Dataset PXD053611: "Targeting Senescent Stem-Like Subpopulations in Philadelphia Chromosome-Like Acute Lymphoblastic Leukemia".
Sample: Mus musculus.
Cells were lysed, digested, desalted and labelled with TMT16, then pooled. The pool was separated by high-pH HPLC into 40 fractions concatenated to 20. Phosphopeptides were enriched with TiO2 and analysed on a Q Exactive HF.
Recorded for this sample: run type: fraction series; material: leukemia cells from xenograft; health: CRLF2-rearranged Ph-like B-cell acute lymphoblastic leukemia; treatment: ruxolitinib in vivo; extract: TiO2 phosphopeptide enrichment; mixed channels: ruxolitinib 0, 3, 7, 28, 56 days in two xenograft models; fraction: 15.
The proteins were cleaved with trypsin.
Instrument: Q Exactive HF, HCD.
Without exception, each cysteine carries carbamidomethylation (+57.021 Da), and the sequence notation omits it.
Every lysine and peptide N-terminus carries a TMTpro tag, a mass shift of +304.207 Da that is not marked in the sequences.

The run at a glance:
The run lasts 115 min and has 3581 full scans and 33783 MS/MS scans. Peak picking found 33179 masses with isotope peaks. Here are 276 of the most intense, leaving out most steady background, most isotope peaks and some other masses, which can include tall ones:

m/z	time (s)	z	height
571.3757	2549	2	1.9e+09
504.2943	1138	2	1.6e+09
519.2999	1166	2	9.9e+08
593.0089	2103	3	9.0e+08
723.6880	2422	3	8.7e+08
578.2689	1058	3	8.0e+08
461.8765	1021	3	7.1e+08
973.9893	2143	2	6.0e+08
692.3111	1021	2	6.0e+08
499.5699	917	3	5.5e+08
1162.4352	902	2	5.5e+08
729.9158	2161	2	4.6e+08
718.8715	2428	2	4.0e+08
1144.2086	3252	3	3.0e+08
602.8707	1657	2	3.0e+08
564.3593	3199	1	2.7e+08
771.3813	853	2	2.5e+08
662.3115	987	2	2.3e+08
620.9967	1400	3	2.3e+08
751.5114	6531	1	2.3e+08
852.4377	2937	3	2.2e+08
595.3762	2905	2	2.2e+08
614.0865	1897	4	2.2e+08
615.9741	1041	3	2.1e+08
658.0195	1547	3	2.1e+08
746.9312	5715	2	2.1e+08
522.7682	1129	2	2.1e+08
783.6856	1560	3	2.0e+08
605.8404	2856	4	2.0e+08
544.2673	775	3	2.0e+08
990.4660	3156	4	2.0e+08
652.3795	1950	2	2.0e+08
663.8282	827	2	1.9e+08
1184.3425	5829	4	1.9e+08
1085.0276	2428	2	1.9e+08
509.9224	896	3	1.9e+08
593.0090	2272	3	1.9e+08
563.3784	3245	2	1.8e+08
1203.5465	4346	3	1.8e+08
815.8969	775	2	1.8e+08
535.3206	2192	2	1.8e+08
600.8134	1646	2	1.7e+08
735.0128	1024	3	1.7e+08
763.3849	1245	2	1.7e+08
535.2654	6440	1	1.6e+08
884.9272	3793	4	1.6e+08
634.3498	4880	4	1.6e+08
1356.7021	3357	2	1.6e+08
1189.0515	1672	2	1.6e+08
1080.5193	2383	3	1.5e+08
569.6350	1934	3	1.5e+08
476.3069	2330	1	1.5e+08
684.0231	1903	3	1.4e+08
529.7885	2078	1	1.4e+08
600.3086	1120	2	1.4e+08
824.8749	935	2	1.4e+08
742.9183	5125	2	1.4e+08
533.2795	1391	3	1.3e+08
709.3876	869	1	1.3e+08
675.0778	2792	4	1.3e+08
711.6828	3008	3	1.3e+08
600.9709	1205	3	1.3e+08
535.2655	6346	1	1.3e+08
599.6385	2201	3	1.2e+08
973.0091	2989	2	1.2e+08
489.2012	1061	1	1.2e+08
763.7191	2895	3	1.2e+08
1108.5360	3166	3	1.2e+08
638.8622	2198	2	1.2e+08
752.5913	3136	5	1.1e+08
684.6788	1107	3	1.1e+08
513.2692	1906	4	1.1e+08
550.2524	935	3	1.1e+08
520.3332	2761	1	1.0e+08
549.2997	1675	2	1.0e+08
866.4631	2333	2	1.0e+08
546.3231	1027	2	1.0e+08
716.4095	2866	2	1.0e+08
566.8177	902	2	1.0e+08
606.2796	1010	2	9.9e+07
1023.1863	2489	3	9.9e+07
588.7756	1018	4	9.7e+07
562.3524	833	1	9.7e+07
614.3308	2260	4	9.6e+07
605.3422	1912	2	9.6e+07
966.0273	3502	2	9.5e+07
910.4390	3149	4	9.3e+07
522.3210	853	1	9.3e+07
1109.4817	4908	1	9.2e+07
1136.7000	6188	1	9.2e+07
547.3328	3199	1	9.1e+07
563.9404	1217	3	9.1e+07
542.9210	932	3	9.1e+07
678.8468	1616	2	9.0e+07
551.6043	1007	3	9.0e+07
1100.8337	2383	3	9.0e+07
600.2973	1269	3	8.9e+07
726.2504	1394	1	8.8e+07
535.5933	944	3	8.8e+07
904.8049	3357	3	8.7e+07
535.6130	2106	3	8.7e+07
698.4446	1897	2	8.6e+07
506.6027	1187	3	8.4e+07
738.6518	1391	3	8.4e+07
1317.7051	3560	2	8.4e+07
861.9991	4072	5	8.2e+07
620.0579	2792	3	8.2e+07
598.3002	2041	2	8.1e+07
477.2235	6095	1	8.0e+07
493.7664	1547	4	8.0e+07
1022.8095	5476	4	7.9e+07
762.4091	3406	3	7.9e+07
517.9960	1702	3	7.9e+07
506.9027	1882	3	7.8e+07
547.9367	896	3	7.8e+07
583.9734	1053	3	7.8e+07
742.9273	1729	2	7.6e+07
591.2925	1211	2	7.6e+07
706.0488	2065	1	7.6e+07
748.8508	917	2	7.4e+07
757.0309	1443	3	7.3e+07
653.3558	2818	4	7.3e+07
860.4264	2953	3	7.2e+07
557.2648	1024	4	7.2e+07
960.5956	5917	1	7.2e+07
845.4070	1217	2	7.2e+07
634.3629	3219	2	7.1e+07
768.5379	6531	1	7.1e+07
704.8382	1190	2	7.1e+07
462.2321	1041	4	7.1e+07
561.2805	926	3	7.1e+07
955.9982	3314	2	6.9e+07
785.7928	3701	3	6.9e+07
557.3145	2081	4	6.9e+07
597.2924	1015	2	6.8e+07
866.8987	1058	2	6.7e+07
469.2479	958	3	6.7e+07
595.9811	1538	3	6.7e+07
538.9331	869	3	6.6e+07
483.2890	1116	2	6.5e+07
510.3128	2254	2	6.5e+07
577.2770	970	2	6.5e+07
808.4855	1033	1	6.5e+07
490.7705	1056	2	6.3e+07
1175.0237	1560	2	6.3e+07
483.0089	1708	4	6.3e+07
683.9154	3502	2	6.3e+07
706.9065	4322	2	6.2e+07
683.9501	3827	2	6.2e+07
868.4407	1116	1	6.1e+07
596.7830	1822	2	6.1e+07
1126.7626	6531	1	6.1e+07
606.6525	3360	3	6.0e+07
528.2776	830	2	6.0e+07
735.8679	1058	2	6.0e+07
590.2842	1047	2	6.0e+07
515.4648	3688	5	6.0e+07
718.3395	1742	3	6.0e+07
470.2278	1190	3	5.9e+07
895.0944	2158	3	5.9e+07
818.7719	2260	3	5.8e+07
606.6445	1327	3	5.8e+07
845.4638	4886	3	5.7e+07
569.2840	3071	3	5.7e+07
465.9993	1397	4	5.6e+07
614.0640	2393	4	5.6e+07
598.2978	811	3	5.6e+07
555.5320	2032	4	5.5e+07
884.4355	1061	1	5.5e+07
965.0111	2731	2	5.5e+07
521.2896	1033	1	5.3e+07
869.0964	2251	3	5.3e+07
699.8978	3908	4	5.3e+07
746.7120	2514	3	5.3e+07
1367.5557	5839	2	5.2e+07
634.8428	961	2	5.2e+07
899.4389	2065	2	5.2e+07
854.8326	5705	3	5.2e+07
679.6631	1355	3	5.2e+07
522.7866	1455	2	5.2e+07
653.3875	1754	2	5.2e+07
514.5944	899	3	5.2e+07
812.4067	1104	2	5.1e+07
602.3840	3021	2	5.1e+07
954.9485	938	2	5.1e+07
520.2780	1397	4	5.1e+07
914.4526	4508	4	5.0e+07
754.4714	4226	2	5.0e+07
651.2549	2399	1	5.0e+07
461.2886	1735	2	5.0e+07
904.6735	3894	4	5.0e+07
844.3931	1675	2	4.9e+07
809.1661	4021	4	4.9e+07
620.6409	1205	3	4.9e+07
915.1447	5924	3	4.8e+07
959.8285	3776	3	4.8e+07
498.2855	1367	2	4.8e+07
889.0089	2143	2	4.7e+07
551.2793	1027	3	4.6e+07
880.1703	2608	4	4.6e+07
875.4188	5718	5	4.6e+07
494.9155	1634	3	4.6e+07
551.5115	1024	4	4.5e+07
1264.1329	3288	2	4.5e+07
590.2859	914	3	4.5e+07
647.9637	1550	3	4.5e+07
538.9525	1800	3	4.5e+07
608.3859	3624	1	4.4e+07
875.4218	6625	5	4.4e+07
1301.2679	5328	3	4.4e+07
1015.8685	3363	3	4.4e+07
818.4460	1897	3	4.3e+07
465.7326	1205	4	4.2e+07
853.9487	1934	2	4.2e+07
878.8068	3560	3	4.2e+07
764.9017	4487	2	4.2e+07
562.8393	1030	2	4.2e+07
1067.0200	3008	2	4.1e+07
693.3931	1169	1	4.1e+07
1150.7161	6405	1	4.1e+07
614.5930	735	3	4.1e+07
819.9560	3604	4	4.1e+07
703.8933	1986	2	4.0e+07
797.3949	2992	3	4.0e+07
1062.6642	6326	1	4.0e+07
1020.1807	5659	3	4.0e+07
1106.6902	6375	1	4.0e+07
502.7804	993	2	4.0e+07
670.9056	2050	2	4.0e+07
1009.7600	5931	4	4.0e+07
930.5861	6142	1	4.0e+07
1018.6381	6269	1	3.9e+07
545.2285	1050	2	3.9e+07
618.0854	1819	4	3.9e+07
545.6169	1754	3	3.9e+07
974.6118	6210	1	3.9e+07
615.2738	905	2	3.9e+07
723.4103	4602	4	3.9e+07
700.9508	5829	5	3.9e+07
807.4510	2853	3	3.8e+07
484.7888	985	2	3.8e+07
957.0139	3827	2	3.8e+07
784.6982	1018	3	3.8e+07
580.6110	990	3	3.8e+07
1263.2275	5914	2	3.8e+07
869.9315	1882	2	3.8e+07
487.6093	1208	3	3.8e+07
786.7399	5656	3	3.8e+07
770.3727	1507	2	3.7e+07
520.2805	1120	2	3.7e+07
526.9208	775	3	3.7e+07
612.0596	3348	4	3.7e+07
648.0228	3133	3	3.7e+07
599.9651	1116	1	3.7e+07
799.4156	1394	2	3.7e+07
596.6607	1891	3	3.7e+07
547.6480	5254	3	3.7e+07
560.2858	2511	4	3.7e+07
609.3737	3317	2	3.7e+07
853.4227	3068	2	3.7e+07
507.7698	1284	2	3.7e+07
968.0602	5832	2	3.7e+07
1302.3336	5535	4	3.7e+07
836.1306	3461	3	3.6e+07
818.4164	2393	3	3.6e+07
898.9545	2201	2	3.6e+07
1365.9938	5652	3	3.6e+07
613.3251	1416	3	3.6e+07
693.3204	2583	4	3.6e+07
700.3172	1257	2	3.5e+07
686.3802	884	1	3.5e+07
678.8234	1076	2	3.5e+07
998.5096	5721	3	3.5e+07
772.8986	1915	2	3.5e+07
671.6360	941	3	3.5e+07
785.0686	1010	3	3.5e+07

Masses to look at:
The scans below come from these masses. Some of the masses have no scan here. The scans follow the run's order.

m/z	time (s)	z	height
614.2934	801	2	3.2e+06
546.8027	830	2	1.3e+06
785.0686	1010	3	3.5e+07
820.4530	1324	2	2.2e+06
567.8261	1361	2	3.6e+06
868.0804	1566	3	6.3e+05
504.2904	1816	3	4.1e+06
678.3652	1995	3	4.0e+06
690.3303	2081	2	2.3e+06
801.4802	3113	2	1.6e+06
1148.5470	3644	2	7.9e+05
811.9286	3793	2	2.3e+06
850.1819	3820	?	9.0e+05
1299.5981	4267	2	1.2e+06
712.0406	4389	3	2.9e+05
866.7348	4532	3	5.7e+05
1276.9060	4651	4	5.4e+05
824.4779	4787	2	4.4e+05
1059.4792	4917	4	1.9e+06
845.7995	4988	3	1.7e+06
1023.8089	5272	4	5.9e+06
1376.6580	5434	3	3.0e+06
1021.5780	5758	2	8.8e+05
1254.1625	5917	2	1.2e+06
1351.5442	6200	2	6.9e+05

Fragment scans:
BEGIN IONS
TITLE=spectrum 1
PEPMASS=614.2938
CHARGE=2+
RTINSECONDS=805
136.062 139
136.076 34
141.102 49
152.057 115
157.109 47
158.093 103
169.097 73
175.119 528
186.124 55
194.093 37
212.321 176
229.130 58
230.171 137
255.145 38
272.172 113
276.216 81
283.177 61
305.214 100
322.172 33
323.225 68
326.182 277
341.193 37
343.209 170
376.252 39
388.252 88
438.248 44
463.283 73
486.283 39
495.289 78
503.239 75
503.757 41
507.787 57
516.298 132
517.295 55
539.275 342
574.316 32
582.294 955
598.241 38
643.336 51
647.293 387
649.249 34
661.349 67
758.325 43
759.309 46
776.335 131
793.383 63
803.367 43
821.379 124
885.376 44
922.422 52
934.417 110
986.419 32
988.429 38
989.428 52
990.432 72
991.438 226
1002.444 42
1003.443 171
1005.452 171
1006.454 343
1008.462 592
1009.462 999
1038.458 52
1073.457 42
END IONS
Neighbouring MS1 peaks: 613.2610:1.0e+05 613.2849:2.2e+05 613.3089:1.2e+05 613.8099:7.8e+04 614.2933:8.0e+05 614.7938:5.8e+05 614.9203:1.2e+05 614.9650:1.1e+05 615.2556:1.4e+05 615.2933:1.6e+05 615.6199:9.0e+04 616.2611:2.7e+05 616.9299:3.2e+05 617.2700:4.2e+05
Shortlist: {"M[+15.9949]EGSCPAR": "99%"}
Assigned peaks: 157.109 (y1-H2O), 158.093 (y1-NH3), 175.119 (y1), 229.130 (y2-NH3), 305.214 (whole tag), 326.182 (y3-NH3), 343.209 (y3), 503.239 (y4), 517.295 (b2-CH4SO), 574.316 (b3-CH4SO), 582.294 (precursor-CH4SO^2+), 647.293 (y6), 661.349 (b4-CH4SO), 758.325 (y7-H2O), 759.309 (y7-NH3), 776.335 (y7), 821.379 (b5-CH4SO), 885.376 (b5)

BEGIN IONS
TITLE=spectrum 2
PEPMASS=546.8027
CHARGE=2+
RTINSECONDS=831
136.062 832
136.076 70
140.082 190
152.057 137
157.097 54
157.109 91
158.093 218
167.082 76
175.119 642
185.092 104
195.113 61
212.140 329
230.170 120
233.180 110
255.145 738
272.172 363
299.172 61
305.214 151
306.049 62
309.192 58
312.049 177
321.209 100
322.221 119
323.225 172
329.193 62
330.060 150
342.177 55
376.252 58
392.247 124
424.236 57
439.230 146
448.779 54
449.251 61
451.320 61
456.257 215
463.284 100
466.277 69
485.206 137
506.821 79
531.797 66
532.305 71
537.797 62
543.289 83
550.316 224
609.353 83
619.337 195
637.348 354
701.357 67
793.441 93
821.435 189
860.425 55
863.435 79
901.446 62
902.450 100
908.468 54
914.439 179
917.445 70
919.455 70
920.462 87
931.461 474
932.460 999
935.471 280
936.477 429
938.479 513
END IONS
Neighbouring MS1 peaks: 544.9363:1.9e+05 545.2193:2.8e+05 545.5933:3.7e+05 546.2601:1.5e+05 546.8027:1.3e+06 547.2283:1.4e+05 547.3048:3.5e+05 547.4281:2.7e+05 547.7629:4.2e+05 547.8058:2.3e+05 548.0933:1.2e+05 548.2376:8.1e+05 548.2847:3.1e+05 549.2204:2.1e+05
Shortlist: {"SASSPSPR": "99%"}
Assigned peaks: 157.109 (y1-H2O), 158.093 (y1-NH3), 175.119 (y1), 255.145 (y2-NH3), 272.172 (y2), 305.214 (whole tag), 342.177 (y3-NH3), 392.247 (b1), 439.230 (y4-NH3), 456.257 (y4), 463.284 (b2), 532.305 (b3-H2O), 537.797 (precursor-H2O^2+), 543.289 (y5), 550.316 (b3), 609.353 (a4), 619.337 (b4-H2O), 637.348 (b4), 701.357 (y7), 793.441 (a6), 821.435 (b6)

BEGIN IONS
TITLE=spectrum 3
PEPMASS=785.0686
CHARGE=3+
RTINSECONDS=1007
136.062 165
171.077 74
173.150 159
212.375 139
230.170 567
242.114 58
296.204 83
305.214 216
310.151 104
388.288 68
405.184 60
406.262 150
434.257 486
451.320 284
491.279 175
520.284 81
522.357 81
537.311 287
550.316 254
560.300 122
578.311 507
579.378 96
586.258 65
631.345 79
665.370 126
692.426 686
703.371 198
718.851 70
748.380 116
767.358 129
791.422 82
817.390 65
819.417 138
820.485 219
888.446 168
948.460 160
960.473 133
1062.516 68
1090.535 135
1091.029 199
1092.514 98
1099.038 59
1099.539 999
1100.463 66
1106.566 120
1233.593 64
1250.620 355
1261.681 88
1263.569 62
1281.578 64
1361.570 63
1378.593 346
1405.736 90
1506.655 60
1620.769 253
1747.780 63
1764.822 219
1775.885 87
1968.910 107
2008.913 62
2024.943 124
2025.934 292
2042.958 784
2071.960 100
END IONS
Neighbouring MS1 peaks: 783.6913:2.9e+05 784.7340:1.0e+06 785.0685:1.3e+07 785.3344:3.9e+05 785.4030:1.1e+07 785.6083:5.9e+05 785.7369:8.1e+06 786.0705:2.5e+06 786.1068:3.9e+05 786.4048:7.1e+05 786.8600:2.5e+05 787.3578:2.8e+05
Shortlist: {"EGSP[+15.9949]GAEGSP[+15.9949]GRDGAP[+15.9949]GAK": "75%", "anything else": "25%"}
Assigned peaks: 171.077 (int. P[+15.9949]G), 242.114 (int. P[+15.9949]GA), 305.214 (whole tag), 406.262 (a1), 434.257 (b1), 451.320 (y1), 491.279 (b2), 522.357 (y2), 550.316 (a3), 560.300 (b3-H2O), 578.311 (b3), 579.378 (y3), 631.345 (y10^2+), 692.426 (y4), 703.371 (y12^2+), 748.380 (b5), 767.358 (b13^2+), 791.422 (a6), 819.417 (b6), 820.485 (y6), 888.446 (y16^2+), 948.460 (b7), 960.473 (y18^2+), 1092.514 (b9), 1261.681 (y10), 1405.736 (y12), 1775.885 (y16)

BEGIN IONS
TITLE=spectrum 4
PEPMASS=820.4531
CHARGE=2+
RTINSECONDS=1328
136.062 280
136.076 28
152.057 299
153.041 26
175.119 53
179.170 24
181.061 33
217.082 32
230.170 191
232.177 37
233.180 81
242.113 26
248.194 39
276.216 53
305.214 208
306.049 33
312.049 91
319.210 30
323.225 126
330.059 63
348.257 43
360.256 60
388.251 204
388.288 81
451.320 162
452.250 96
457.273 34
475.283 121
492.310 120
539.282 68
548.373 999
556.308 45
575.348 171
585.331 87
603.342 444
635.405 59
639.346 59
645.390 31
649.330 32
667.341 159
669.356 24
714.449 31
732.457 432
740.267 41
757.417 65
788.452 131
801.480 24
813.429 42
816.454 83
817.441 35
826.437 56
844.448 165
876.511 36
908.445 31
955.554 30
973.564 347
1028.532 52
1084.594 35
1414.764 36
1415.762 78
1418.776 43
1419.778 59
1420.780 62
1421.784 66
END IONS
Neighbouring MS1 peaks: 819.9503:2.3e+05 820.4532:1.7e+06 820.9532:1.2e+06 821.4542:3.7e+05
Shortlist: {"M[+15.9949]SQPGSPSPK": "99%"}
Assigned peaks: 242.113 (int. PGS), 305.214 (whole tag), 451.320 (y1), 452.250 (b1), 475.283 (b2-CH4SO), 539.282 (b2), 548.373 (y2), 603.342 (b3-CH4SO), 635.405 (y3), 639.346 (a3), 649.330 (b3-H2O), 667.341 (b3), 714.449 (y4-H2O), 732.457 (y4), 757.417 (b5-CH4SO), 788.452 (precursor-CH4SO^2+), 801.480 (y5-H2O), 844.448 (b6-CH4SO), 876.511 (y6), 908.445 (b6), 955.554 (y7-H2O), 973.564 (y7), 1028.532 (b8-CH4SO), 1084.594 (y8-NH3)

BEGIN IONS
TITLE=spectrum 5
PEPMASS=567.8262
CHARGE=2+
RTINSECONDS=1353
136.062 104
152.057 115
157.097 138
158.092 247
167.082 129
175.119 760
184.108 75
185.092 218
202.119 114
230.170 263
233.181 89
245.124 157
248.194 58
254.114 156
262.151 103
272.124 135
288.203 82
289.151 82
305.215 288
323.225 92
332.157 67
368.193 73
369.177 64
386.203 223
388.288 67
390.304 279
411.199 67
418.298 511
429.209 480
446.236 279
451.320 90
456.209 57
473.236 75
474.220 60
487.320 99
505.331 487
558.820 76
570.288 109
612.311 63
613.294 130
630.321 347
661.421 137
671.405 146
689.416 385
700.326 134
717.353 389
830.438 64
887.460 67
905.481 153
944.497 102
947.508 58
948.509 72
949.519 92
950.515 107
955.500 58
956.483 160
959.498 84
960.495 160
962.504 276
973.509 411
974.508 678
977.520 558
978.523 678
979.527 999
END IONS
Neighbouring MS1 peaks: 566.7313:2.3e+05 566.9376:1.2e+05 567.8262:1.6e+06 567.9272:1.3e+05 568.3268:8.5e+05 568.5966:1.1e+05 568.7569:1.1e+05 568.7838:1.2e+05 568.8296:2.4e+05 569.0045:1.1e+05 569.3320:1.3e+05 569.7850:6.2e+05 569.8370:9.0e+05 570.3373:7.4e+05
Shortlist: {"LSPSPSSR": "95%"}
Assigned peaks: 158.092 (y1-NH3), 175.119 (y1), 245.124 (y2-NH3), 254.114 (int. SPS-H2O), 262.151 (y2), 272.124 (int. SPS), 305.215 (whole tag), 332.157 (y3-NH3), 369.177 (int. SPSP), 390.304 (a1), 418.298 (b1), 429.209 (y4-NH3), 446.236 (y4), 456.209 (int. PSPSS), 487.320 (b2-H2O), 505.331 (b2), 558.820 (precursor-H2O^2+), 612.311 (y6-H2O), 613.294 (y6-NH3), 630.321 (y6), 661.421 (a4), 671.405 (b4-H2O), 689.416 (b4), 700.326 (y7-NH3), 717.353 (y7)

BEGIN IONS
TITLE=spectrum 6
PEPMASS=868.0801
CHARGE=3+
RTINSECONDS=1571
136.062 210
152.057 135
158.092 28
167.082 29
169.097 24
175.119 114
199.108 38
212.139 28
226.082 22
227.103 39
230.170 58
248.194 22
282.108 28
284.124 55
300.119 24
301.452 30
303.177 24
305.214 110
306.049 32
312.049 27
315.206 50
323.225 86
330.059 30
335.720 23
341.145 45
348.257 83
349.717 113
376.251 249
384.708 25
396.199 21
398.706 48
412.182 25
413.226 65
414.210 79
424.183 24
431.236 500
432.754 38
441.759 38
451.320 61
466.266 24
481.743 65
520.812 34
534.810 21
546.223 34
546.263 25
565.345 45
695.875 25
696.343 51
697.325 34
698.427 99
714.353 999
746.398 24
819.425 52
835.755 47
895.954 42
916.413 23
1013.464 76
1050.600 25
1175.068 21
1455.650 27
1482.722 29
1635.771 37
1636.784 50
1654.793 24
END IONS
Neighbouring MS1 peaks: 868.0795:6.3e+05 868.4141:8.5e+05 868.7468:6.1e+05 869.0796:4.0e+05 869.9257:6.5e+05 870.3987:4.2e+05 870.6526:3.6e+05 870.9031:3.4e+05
Shortlist: {"APRS[+79.9663]PSPAPENTPSDPADQGAR": "98%"}
Assigned peaks: 158.092 (y1-NH3), 169.097 (int. PA), 175.119 (y1), 199.108 (int. TP), 227.103 (int. PE), 282.108 (int. PSD-H2O), 284.124 (int. DPA), 300.119 (int. PSD), 303.177 (y3), 305.214 (whole tag), 315.206 (b3^2+), 341.145 (int. PEN), 348.257 (a1), 349.717 (b4-H3PO4^2+), 376.251 (b1), 398.706 (b4^2+), 412.182 (int. APEN), 413.226 (y4-H2O), 414.210 (y4-NH3), 431.236 (y4), 441.759 (b6-H3PO4^2+), 481.743 (b6-H2O^2+), 546.263 (y5), 695.875 (b11-H3PO4^2+), 696.343 (y7-H2O), 697.325 (y7-NH3), 698.427 (b4-H3PO4), 714.353 (y7), 746.398 (b12-H3PO4^2+), 895.954 (b15-H3PO4^2+), 916.413 (y9), 1013.464 (y10), 1050.600 (b8-H3PO4)

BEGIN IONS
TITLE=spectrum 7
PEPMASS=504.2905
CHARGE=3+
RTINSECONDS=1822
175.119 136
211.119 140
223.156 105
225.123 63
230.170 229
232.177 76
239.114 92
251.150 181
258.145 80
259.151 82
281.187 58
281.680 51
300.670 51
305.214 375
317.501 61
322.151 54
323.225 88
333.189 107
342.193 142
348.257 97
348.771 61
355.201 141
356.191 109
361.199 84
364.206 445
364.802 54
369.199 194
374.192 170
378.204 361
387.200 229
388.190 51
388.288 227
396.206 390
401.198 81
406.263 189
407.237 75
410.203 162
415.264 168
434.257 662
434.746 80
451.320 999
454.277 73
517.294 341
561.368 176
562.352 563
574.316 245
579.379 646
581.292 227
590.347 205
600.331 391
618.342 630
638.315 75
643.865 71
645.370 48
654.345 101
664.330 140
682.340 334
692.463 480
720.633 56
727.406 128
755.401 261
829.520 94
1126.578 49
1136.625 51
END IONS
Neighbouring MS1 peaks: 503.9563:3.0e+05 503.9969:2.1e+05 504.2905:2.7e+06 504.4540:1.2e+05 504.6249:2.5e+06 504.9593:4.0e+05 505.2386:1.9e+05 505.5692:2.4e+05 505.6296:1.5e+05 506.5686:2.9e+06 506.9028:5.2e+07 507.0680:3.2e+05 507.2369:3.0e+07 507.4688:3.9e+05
Shortlist: {"EM[+15.9949]THLQK": "99%"}
Assigned peaks: 281.680 (y2-NH3^2+), 305.214 (whole tag), 401.198 (b4-H2O^2+), 406.263 (a1), 410.203 (b4^2+), 415.264 (y4^2+), 434.257 (b1), 451.320 (y1), 517.294 (b2-CH4SO), 561.368 (y2-H2O), 562.352 (y2-NH3), 579.379 (y2), 581.292 (b2), 618.342 (b3-CH4SO), 654.345 (a3), 664.330 (b3-H2O), 682.340 (b3), 692.463 (y3), 755.401 (b4-CH4SO), 829.520 (y4)

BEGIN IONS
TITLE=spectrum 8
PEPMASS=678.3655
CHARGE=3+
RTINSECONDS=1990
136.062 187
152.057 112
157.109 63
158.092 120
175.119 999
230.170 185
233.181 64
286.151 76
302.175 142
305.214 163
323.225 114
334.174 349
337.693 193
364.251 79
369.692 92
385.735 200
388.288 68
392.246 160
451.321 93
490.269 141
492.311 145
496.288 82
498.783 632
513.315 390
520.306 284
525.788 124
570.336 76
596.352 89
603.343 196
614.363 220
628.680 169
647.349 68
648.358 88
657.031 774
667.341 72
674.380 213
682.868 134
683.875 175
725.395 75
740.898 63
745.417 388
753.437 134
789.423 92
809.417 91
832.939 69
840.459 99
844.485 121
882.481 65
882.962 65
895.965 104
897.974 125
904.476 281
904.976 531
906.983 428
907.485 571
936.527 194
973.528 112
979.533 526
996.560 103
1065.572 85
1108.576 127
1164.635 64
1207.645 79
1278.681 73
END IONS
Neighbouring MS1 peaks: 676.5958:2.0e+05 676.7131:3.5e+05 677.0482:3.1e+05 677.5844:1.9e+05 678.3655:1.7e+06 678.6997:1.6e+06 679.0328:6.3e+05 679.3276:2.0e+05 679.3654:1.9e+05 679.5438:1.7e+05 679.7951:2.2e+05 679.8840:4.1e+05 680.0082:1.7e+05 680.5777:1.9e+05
Shortlist: {"SQM[+15.9949]AAVEPERTPLQR": "99%"}
Assigned peaks: 157.109 (y1-H2O), 158.092 (y1-NH3), 175.119 (y1), 286.151 (y2-NH3), 305.214 (whole tag), 364.251 (a1), 385.735 (y6^2+), 392.246 (b1), 490.269 (y8-NH3^2+), 492.311 (a2), 496.288 (y4-NH3), 498.783 (y8^2+), 513.315 (y4), 520.306 (b2), 596.352 (y5-H2O), 603.343 (b3-CH4SO), 614.363 (y5), 648.358 (y11^2+), 657.031 (precursor-CH4SO^3+), 667.341 (b3), 674.380 (b4-CH4SO), 683.875 (y12^2+), 745.417 (b5-CH4SO), 753.437 (y6-NH3), 809.417 (b5), 844.485 (b6-CH4SO), 882.481 (y7-NH3), 973.528 (b7-CH4SO), 979.533 (y8-NH3), 996.560 (y8), 1108.576 (y9-NH3), 1207.645 (y10-NH3), 1278.681 (y11-NH3)

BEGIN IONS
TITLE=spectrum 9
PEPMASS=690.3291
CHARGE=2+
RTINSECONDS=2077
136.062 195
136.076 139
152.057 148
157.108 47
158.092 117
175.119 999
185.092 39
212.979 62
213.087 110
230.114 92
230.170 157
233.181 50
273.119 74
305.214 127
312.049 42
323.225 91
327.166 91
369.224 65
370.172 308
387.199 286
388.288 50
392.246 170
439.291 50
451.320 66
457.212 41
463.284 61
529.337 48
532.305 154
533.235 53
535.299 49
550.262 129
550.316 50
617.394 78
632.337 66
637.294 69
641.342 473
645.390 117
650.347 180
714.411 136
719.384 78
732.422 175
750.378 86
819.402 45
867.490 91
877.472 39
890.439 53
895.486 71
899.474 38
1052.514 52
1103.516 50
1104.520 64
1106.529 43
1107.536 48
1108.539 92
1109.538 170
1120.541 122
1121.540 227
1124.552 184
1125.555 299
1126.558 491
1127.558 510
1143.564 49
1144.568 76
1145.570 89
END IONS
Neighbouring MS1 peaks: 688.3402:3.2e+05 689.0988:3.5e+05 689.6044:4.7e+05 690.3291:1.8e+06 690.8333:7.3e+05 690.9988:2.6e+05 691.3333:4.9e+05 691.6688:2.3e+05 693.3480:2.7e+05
Shortlist: {"SAS[+79.9663]LSYPDR": "95%"}
Assigned peaks: 136.076 (immonium Y), 157.108 (y1-H2O), 158.092 (y1-NH3), 175.119 (y1), 185.092 (int. PD-CO), 213.087 (int. PD), 273.119 (y2-NH3), 305.214 (whole tag), 370.172 (y3-NH3), 387.199 (y3), 392.246 (b1), 463.284 (b2), 532.305 (b3-H3PO4), 533.235 (y4-NH3), 550.262 (y4), 637.294 (y5), 641.342 (precursor-H3PO4^2+), 645.390 (b4-H3PO4), 732.422 (b5-H3PO4), 750.378 (y6), 819.402 (y7-H3PO4), 890.439 (y8-H3PO4), 895.486 (b6-H3PO4)

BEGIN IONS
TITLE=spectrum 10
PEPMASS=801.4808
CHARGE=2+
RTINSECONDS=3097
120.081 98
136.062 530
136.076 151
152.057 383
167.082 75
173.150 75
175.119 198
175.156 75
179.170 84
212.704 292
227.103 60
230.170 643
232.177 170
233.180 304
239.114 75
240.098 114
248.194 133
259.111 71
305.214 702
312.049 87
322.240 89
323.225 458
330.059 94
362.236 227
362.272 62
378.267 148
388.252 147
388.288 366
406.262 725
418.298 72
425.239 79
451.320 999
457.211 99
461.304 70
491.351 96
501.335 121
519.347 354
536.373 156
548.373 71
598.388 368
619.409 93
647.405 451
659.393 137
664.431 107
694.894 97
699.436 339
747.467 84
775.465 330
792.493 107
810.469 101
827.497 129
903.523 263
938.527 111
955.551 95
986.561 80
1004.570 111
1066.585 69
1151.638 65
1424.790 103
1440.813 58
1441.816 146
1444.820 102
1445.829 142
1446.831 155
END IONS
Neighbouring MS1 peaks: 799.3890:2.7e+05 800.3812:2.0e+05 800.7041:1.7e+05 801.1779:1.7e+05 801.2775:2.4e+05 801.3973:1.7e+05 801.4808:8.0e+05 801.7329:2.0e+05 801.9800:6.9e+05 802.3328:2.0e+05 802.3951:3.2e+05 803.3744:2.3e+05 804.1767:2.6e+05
Shortlist: {"TLQQQTFK": "99%"}
Assigned peaks: 120.081 (immonium F), 305.214 (whole tag), 378.267 (a1), 406.262 (b1), 451.320 (y1), 491.351 (a2), 501.335 (b2-H2O), 519.347 (b2), 598.388 (y2), 619.409 (a3), 647.405 (b3), 699.436 (y3), 747.467 (a4), 775.465 (b4), 810.469 (y4-NH3), 827.497 (y4), 903.523 (b5), 938.527 (y5-NH3), 955.551 (y5), 986.561 (b6-H2O), 1004.570 (b6), 1066.585 (y6-NH3), 1151.638 (b7)

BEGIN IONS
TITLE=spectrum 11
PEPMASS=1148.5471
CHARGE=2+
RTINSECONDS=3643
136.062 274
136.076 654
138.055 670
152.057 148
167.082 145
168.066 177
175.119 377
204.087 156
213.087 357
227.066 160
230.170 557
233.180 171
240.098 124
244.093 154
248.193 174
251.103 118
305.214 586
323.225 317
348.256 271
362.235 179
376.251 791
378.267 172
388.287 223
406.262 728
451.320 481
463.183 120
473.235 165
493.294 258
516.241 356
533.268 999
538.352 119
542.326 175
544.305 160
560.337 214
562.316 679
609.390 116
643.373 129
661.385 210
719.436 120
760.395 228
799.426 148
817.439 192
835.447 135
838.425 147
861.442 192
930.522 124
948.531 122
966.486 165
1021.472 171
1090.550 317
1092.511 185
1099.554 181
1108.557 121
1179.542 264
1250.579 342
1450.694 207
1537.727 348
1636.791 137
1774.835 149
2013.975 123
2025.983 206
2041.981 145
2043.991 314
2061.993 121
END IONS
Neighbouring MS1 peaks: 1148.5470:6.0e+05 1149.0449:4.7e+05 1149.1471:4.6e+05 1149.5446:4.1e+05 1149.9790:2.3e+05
Shortlist: {"TSS[+79.9663]VSSLASACTGGIPSSSR": "98%"}
Assigned peaks: 175.119 (y1), 305.214 (whole tag), 378.267 (a1), 406.262 (b1), 493.294 (b2), 516.241 (y5-NH3), 533.268 (y5), 562.316 (b3-H3PO4), 661.385 (b4-H3PO4), 760.395 (y8), 835.447 (b6-H3PO4), 861.442 (y9), 948.531 (b7-H3PO4), 1021.472 (y10), 1092.511 (y11), 1099.554 (precursor-H3PO4^2+), 1179.542 (y12), 1250.579 (y13), 1450.694 (y15), 1537.727 (y16), 1636.791 (y17)

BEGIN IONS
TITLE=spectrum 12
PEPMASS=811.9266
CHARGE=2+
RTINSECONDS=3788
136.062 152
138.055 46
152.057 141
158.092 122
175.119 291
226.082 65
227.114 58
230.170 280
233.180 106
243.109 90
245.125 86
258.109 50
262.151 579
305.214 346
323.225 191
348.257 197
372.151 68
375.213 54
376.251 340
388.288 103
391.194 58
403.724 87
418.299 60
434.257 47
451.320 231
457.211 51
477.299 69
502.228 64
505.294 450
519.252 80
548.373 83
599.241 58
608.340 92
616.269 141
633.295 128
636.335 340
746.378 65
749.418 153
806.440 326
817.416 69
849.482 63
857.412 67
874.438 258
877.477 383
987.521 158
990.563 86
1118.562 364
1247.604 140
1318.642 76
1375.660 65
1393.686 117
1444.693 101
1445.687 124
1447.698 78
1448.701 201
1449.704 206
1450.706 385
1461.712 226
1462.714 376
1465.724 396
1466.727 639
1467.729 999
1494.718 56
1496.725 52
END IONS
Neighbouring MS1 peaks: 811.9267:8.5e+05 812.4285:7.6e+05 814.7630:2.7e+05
Shortlist: {"AEMLGAINQESR": "99%"}
Assigned peaks: 158.092 (y1-NH3), 175.119 (y1), 243.109 (int. NQ), 245.125 (y2-NH3), 258.109 (int. QE), 262.151 (y2), 305.214 (whole tag), 348.257 (a1), 372.151 (int. NQE), 376.251 (b1), 391.194 (y3), 477.299 (a2), 502.228 (y4-NH3), 505.294 (b2), 519.252 (y4), 608.340 (a3), 616.269 (y5-NH3), 633.295 (y5), 636.335 (b3), 746.378 (y6), 749.418 (b4), 806.440 (b5), 817.416 (y7), 849.482 (a6), 857.412 (y8-NH3), 874.438 (y8), 877.477 (b6), 987.521 (y9), 990.563 (b7), 1118.562 (y10), 1247.604 (y11)

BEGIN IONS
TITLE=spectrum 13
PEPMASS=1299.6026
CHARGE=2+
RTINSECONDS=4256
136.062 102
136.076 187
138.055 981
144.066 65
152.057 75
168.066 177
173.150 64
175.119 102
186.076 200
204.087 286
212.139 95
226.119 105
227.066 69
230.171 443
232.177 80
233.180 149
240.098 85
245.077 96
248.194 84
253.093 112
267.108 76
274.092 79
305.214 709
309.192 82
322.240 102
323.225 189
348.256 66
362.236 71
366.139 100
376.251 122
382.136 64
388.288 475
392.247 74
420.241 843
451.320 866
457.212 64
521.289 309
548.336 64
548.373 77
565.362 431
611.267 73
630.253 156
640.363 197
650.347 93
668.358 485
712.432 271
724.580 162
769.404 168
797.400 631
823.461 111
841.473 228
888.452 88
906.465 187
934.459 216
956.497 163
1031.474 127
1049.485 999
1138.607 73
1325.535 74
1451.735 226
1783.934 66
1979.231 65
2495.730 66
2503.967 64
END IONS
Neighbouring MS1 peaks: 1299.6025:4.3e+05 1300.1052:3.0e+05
Shortlist: {"DTFEHDPSES[+79.9663]IDEFNK": "80%", "DTFEHDPS[+79.9663]ESIDEFNK": "20%"}
Assigned peaks, assuming the first: 227.066 (int. DE-H2O), 245.077 (int. DE), 253.093 (int. HD), 267.108 (int. EH), 305.214 (whole tag), 382.136 (int. EHD), 392.247 (a1), 420.241 (b1), 451.320 (y1), 521.289 (b2), 548.336 (y2-NH3), 565.362 (y2), 640.363 (a3), 650.347 (b3-H2O), 668.358 (b3), 712.432 (y3), 769.404 (a4), 797.400 (b4), 823.461 (y4-H2O), 841.473 (y4), 906.465 (a5), 934.459 (b5), 956.497 (y5), 1031.474 (b6-H2O), 1049.485 (b6), 1138.607 (y7-H3PO4), 1451.735 (y10-H3PO4)

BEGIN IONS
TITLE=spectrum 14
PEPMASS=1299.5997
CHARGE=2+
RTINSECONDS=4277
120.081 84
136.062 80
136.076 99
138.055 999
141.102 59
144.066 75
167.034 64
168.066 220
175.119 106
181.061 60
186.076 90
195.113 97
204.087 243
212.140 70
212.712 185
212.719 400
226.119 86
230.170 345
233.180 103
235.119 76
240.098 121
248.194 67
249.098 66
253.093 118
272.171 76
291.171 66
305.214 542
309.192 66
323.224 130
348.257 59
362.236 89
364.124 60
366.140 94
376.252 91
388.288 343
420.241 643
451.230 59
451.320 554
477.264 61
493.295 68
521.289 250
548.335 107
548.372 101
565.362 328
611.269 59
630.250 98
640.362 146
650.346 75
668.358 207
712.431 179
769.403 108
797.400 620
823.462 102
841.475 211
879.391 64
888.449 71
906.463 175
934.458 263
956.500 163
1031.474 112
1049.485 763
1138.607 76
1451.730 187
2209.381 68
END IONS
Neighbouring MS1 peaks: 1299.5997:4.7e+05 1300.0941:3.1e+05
Shortlist: {"DTFEHDPSES[+79.9663]IDEFNK": "80%", "DTFEHDPS[+79.9663]ESIDEFNK": "15%"}
Assigned peaks, assuming the first: 120.081 (immonium F), 253.093 (int. HD), 305.214 (whole tag), 420.241 (b1), 451.320 (y1), 493.295 (a2), 521.289 (b2), 548.335 (y2-NH3), 565.362 (y2), 640.362 (a3), 650.346 (b3-H2O), 668.358 (b3), 712.431 (y3), 769.403 (a4), 797.400 (b4), 823.462 (y4-H2O), 841.475 (y4), 906.463 (a5), 934.458 (b5), 956.500 (y5), 1031.474 (b6-H2O), 1049.485 (b6), 1138.607 (y7-H3PO4), 1451.730 (y10-H3PO4)

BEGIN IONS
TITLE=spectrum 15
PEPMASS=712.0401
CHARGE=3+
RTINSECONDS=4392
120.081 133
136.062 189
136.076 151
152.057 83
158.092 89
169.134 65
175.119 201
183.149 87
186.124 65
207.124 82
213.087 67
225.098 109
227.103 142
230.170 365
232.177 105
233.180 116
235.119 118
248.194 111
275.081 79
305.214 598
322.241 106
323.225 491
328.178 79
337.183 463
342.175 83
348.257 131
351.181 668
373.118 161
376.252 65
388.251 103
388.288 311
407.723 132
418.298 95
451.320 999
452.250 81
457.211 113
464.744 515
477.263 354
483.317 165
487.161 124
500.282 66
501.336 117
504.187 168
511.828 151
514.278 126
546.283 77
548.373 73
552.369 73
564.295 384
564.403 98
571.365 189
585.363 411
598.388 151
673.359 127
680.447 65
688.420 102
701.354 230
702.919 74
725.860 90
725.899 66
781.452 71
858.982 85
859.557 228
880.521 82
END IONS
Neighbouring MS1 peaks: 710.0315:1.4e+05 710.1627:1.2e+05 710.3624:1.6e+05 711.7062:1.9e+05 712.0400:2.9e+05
Shortlist: {"GDSHLNVQVS[+79.9663]NFK as its M+1 isotope": "99%"}
Assigned peaks: 120.081 (immonium F), 305.214 (whole tag), 342.175 (b4-H2O^2+), 351.181 (b4^2+), 407.723 (b5^2+), 451.320 (y1), 464.744 (b6^2+), 477.263 (b2), 514.278 (b7^2+), 546.283 (b3-H2O), 564.295 (b3), 598.388 (y2), 673.359 (a4), 701.354 (b4), 781.452 (y4-H3PO4), 880.521 (y5-H3PO4)

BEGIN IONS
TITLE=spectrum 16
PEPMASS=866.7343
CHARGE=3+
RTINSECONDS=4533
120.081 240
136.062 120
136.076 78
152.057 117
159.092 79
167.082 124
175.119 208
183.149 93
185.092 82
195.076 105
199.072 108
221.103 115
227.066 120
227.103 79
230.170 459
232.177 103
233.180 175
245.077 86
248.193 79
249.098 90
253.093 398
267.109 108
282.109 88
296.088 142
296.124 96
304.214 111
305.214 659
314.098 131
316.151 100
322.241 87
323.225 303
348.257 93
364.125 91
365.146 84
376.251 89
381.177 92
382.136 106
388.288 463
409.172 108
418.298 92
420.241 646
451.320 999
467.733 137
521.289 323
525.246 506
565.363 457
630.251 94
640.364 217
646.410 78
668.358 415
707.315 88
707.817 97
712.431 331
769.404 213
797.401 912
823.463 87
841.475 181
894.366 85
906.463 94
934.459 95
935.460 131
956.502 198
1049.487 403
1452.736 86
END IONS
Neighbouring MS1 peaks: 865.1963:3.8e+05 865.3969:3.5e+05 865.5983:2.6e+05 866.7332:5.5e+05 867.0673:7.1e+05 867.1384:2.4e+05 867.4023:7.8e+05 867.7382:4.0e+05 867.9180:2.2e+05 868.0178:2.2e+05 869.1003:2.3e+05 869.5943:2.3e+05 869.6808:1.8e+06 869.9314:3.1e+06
Shortlist: {"DTFEHDPSES[+79.9663]IDEFNK": "50%", "DTFEHDPS[+79.9663]ESIDEFNK": "45%"}
Assigned peaks, assuming the first: 120.081 (immonium F), 167.082 (int. PS-H2O), 185.092 (int. PS), 227.066 (int. DE-H2O), 245.077 (int. DE), 249.098 (int. EH-H2O), 253.093 (int. HD), 267.109 (int. EH), 305.214 (whole tag), 364.125 (int. EHD-H2O), 382.136 (int. EHD), 420.241 (b1), 451.320 (y1), 467.733 (b5^2+), 521.289 (b2), 525.246 (b6^2+), 565.363 (y2), 640.364 (a3), 668.358 (b3), 712.431 (y3), 769.404 (a4), 797.401 (b4), 823.463 (y4-H2O), 841.475 (y4), 906.463 (a5), 934.459 (b5), 956.502 (y5), 1049.487 (b6)

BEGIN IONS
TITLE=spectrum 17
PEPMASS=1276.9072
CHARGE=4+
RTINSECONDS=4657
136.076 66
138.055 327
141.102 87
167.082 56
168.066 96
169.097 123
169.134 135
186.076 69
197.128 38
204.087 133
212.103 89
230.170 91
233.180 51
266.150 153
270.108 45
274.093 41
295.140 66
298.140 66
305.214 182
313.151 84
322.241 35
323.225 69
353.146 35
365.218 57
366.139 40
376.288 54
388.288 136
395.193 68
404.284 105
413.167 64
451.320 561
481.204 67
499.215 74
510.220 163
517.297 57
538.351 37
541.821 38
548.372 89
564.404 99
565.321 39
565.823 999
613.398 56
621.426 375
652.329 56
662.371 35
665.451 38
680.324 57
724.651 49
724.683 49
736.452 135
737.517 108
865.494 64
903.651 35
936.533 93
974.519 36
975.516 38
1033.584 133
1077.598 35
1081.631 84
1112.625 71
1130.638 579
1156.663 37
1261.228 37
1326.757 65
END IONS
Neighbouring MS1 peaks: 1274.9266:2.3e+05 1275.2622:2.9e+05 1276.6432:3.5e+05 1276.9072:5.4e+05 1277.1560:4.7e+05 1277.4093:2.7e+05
Shortlist: unassigned

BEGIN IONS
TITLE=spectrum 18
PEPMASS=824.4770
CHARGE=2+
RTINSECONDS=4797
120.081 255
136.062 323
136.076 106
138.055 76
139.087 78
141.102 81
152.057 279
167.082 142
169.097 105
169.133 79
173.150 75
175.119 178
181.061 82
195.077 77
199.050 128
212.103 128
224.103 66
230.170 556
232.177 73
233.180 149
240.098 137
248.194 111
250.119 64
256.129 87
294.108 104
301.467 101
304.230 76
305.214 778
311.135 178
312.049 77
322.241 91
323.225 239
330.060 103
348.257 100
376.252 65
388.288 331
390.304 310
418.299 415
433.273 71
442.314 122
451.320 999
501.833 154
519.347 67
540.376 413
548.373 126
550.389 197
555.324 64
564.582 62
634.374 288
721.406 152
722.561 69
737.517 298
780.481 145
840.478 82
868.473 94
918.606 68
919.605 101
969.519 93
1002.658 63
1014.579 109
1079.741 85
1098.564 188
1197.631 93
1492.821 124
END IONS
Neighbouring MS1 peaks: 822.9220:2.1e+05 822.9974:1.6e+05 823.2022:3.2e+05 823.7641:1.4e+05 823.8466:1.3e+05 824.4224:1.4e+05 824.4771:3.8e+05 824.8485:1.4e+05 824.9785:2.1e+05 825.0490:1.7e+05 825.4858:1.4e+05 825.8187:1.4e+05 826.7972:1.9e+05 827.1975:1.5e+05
Shortlist: {"LTDSFTEVK": "99%"}
Assigned peaks: 120.081 (immonium F), 305.214 (whole tag), 390.304 (a1), 418.299 (b1), 451.320 (y1), 519.347 (b2), 550.389 (y2), 634.374 (b3), 721.406 (b4), 780.481 (y4), 840.478 (a5), 868.473 (b5), 969.519 (b6), 1014.579 (y6), 1098.564 (b7), 1197.631 (b8)

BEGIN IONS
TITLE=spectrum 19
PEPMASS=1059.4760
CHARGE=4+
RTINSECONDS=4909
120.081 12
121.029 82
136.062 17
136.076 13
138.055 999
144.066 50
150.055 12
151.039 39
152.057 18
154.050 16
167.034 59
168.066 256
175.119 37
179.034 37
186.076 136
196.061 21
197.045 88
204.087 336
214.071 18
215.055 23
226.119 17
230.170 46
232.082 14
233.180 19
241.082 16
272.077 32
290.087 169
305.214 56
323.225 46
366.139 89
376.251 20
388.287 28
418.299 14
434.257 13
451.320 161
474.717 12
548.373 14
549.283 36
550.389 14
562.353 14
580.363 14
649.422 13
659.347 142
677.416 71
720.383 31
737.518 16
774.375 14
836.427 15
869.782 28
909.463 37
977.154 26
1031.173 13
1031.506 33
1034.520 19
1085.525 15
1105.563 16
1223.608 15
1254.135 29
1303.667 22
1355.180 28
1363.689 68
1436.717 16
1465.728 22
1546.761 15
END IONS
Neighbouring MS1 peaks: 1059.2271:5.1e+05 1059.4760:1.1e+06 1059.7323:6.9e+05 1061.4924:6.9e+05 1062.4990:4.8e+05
Shortlist: no peptide assigned

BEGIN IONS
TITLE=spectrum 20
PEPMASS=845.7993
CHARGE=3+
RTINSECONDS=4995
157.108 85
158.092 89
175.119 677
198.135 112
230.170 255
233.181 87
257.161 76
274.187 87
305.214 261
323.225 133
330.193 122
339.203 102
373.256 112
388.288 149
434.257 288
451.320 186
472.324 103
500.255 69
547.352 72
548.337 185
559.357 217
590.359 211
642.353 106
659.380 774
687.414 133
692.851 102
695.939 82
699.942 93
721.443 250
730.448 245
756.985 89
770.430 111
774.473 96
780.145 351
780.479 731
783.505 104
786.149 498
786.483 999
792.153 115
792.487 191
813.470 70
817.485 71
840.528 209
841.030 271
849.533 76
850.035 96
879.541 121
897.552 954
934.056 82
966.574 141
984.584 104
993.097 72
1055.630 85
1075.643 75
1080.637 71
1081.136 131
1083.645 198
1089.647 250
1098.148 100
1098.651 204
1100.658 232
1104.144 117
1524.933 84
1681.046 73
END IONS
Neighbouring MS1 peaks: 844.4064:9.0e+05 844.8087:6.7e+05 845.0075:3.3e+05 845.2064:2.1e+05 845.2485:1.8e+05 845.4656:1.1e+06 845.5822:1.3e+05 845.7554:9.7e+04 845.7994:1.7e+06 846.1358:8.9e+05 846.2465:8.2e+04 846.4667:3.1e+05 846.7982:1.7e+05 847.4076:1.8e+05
Shortlist: {"ERS[+79.9663]PALKS[+79.9663]PLQSVVVR as its M+1 isotope": "98%"}
Assigned peaks: 157.108 (y1-H2O), 158.092 (y1-NH3), 175.119 (y1), 257.161 (y2-NH3), 274.187 (y2), 305.214 (whole tag), 330.193 (b3-H3PO4^2+), 339.203 (int. PLQ), 373.256 (y3), 434.257 (b1), 472.324 (y4), 559.357 (y5), 590.359 (b2), 659.380 (b3-H3PO4), 687.414 (y6), 699.942 (y10-H3PO4^2+), 770.430 (b8-H3PO4^2+), 840.528 (y13-H3PO4^2+), 841.030 (y13-H3PO4^2+ M+1), 879.541 (y8-H2O), 897.552 (y8), 966.574 (y9-H3PO4)

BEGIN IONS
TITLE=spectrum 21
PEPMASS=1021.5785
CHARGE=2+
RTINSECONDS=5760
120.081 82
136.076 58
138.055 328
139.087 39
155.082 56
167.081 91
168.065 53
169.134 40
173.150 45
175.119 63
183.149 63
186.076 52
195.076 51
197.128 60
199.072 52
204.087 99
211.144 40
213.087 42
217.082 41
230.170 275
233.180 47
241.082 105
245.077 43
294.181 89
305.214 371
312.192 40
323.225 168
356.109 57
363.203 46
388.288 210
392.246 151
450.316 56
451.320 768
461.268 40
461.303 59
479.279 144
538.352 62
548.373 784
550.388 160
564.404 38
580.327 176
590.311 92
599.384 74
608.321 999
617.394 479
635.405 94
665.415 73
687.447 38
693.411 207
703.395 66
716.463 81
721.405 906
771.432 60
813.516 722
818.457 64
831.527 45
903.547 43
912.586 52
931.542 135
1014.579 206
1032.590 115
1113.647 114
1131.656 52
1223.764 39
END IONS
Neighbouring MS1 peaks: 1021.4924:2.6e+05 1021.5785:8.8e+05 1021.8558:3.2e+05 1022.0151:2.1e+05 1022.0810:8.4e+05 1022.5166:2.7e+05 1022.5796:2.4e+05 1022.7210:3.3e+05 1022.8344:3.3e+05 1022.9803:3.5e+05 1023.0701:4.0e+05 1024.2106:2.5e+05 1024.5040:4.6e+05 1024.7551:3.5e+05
Shortlist: {"SSELPLTVPVS[+79.9663]PK": "99%"}
Assigned peaks: 169.134 (int. VP-CO), 183.149 (int. LP-CO), 197.128 (int. VP), 199.072 (int. SE-H2O), 211.144 (int. LP), 217.082 (int. SE), 294.181 (int. PLT-H2O), 305.214 (whole tag), 312.192 (int. PLT), 392.246 (b1), 451.320 (y1), 461.268 (b2-H2O), 479.279 (b2), 548.373 (y2), 580.327 (a3), 590.311 (b3-H2O), 608.321 (b3), 617.394 (y3-H3PO4), 693.411 (a4), 703.395 (b4-H2O), 716.463 (y4-H3PO4), 721.405 (b4), 813.516 (y5-H3PO4), 818.457 (b5), 903.547 (a6), 912.586 (y6-H3PO4), 931.542 (b6), 1014.579 (b7-H2O), 1032.590 (b7), 1113.647 (b8-H2O), 1131.656 (b8), 1223.764 (y9-H3PO4)

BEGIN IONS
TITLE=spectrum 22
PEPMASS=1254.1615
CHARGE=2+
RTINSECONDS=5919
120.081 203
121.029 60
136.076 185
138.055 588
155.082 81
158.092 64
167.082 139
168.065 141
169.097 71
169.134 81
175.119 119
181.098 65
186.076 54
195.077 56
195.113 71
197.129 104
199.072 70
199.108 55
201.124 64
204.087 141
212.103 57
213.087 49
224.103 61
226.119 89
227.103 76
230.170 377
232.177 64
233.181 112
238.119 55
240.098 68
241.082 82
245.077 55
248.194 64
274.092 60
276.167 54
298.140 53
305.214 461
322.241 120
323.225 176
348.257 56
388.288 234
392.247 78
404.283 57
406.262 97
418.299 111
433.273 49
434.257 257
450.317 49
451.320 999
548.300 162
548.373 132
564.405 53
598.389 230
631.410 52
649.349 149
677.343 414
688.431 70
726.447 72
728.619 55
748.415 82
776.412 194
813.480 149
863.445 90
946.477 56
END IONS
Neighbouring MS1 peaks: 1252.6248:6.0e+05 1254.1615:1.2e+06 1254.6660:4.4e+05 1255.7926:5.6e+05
Shortlist: {"ENEVSTSATDELLSQFK as its M+1 isotope": "99%"}
Assigned peaks: 120.081 (immonium F), 305.214 (whole tag), 406.262 (a1), 434.257 (b1), 451.320 (y1), 548.300 (b2), 598.389 (y2), 649.349 (a3), 677.343 (b3), 726.447 (y3), 748.415 (a4), 776.412 (b4), 813.480 (y4), 863.445 (b5), 946.477 (b6-H2O)

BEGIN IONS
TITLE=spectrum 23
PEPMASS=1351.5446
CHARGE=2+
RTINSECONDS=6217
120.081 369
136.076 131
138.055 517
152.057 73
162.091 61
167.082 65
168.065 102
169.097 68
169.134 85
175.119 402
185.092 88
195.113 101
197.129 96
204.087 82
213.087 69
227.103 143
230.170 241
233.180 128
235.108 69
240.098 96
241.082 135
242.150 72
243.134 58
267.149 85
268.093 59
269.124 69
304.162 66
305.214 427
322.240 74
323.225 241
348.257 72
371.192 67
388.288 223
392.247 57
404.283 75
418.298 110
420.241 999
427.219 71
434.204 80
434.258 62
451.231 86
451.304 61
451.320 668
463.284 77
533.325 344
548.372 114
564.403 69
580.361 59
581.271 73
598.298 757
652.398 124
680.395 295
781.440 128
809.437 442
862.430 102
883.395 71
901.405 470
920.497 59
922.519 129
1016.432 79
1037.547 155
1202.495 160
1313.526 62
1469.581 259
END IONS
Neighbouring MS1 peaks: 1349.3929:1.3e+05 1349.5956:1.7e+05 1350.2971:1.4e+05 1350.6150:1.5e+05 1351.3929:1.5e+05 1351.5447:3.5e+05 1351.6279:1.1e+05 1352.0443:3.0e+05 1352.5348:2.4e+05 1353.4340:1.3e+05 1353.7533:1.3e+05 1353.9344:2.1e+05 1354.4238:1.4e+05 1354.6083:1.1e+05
Shortlist: {"DLFELDS[+79.9663]S[+79.9663]EGEDSTDFFER": "99%"}
Assigned peaks: 120.081 (immonium F), 175.119 (y1), 243.134 (int. EL), 304.162 (y2), 305.214 (whole tag), 392.247 (a1), 420.241 (b1), 434.204 (y3-NH3), 451.231 (y3), 533.325 (b2), 581.271 (y4-NH3), 598.298 (y4), 652.398 (a3), 680.395 (b3), 781.440 (a4), 809.437 (b4), 883.395 (y7-H2O), 901.405 (y7), 922.519 (b5), 1016.432 (y8), 1037.547 (b6), 1202.495 (y10), 1313.526 (y11-H2O)

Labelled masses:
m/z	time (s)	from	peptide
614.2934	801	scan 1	M[+15.9949]EGSCPAR
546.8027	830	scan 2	SASSPSPR
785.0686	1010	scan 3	EGSP[+15.9949]GAEGSP[+15.9949]GRDGAP[+15.9949]GAK (uncertain)
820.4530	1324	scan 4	M[+15.9949]SQPGSPSPK
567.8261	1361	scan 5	LSPSPSSR
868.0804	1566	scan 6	APRS[+79.9663]PSPAPENTPSDPADQGAR
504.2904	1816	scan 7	EM[+15.9949]THLQK
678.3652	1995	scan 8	SQM[+15.9949]AAVEPERTPLQR
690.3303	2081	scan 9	SAS[+79.9663]LSYPDR
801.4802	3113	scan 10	TLQQQTFK
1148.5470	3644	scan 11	TSS[+79.9663]VSSLASACTGGIPSSSR
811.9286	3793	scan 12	AEMLGAINQESR
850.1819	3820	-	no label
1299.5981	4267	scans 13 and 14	DTFEHDPSES[+79.9663]IDEFNK (site uncertain)
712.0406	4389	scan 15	GDSHLNVQVS[+79.9663]NFK as its M+1 isotope
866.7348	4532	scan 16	DTFEHDPSES[+79.9663]IDEFNK (site uncertain)
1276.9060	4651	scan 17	no label
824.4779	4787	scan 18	LTDSFTEVK
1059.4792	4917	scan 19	no label
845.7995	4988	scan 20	ERS[+79.9663]PALKS[+79.9663]PLQSVVVR as its M+1 isotope
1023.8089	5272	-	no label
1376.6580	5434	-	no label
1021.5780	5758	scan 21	SSELPLTVPVS[+79.9663]PK
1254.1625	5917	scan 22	ENEVSTSATDELLSQFK as its M+1 isotope
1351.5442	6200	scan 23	DLFELDS[+79.9663]S[+79.9663]EGEDSTDFFER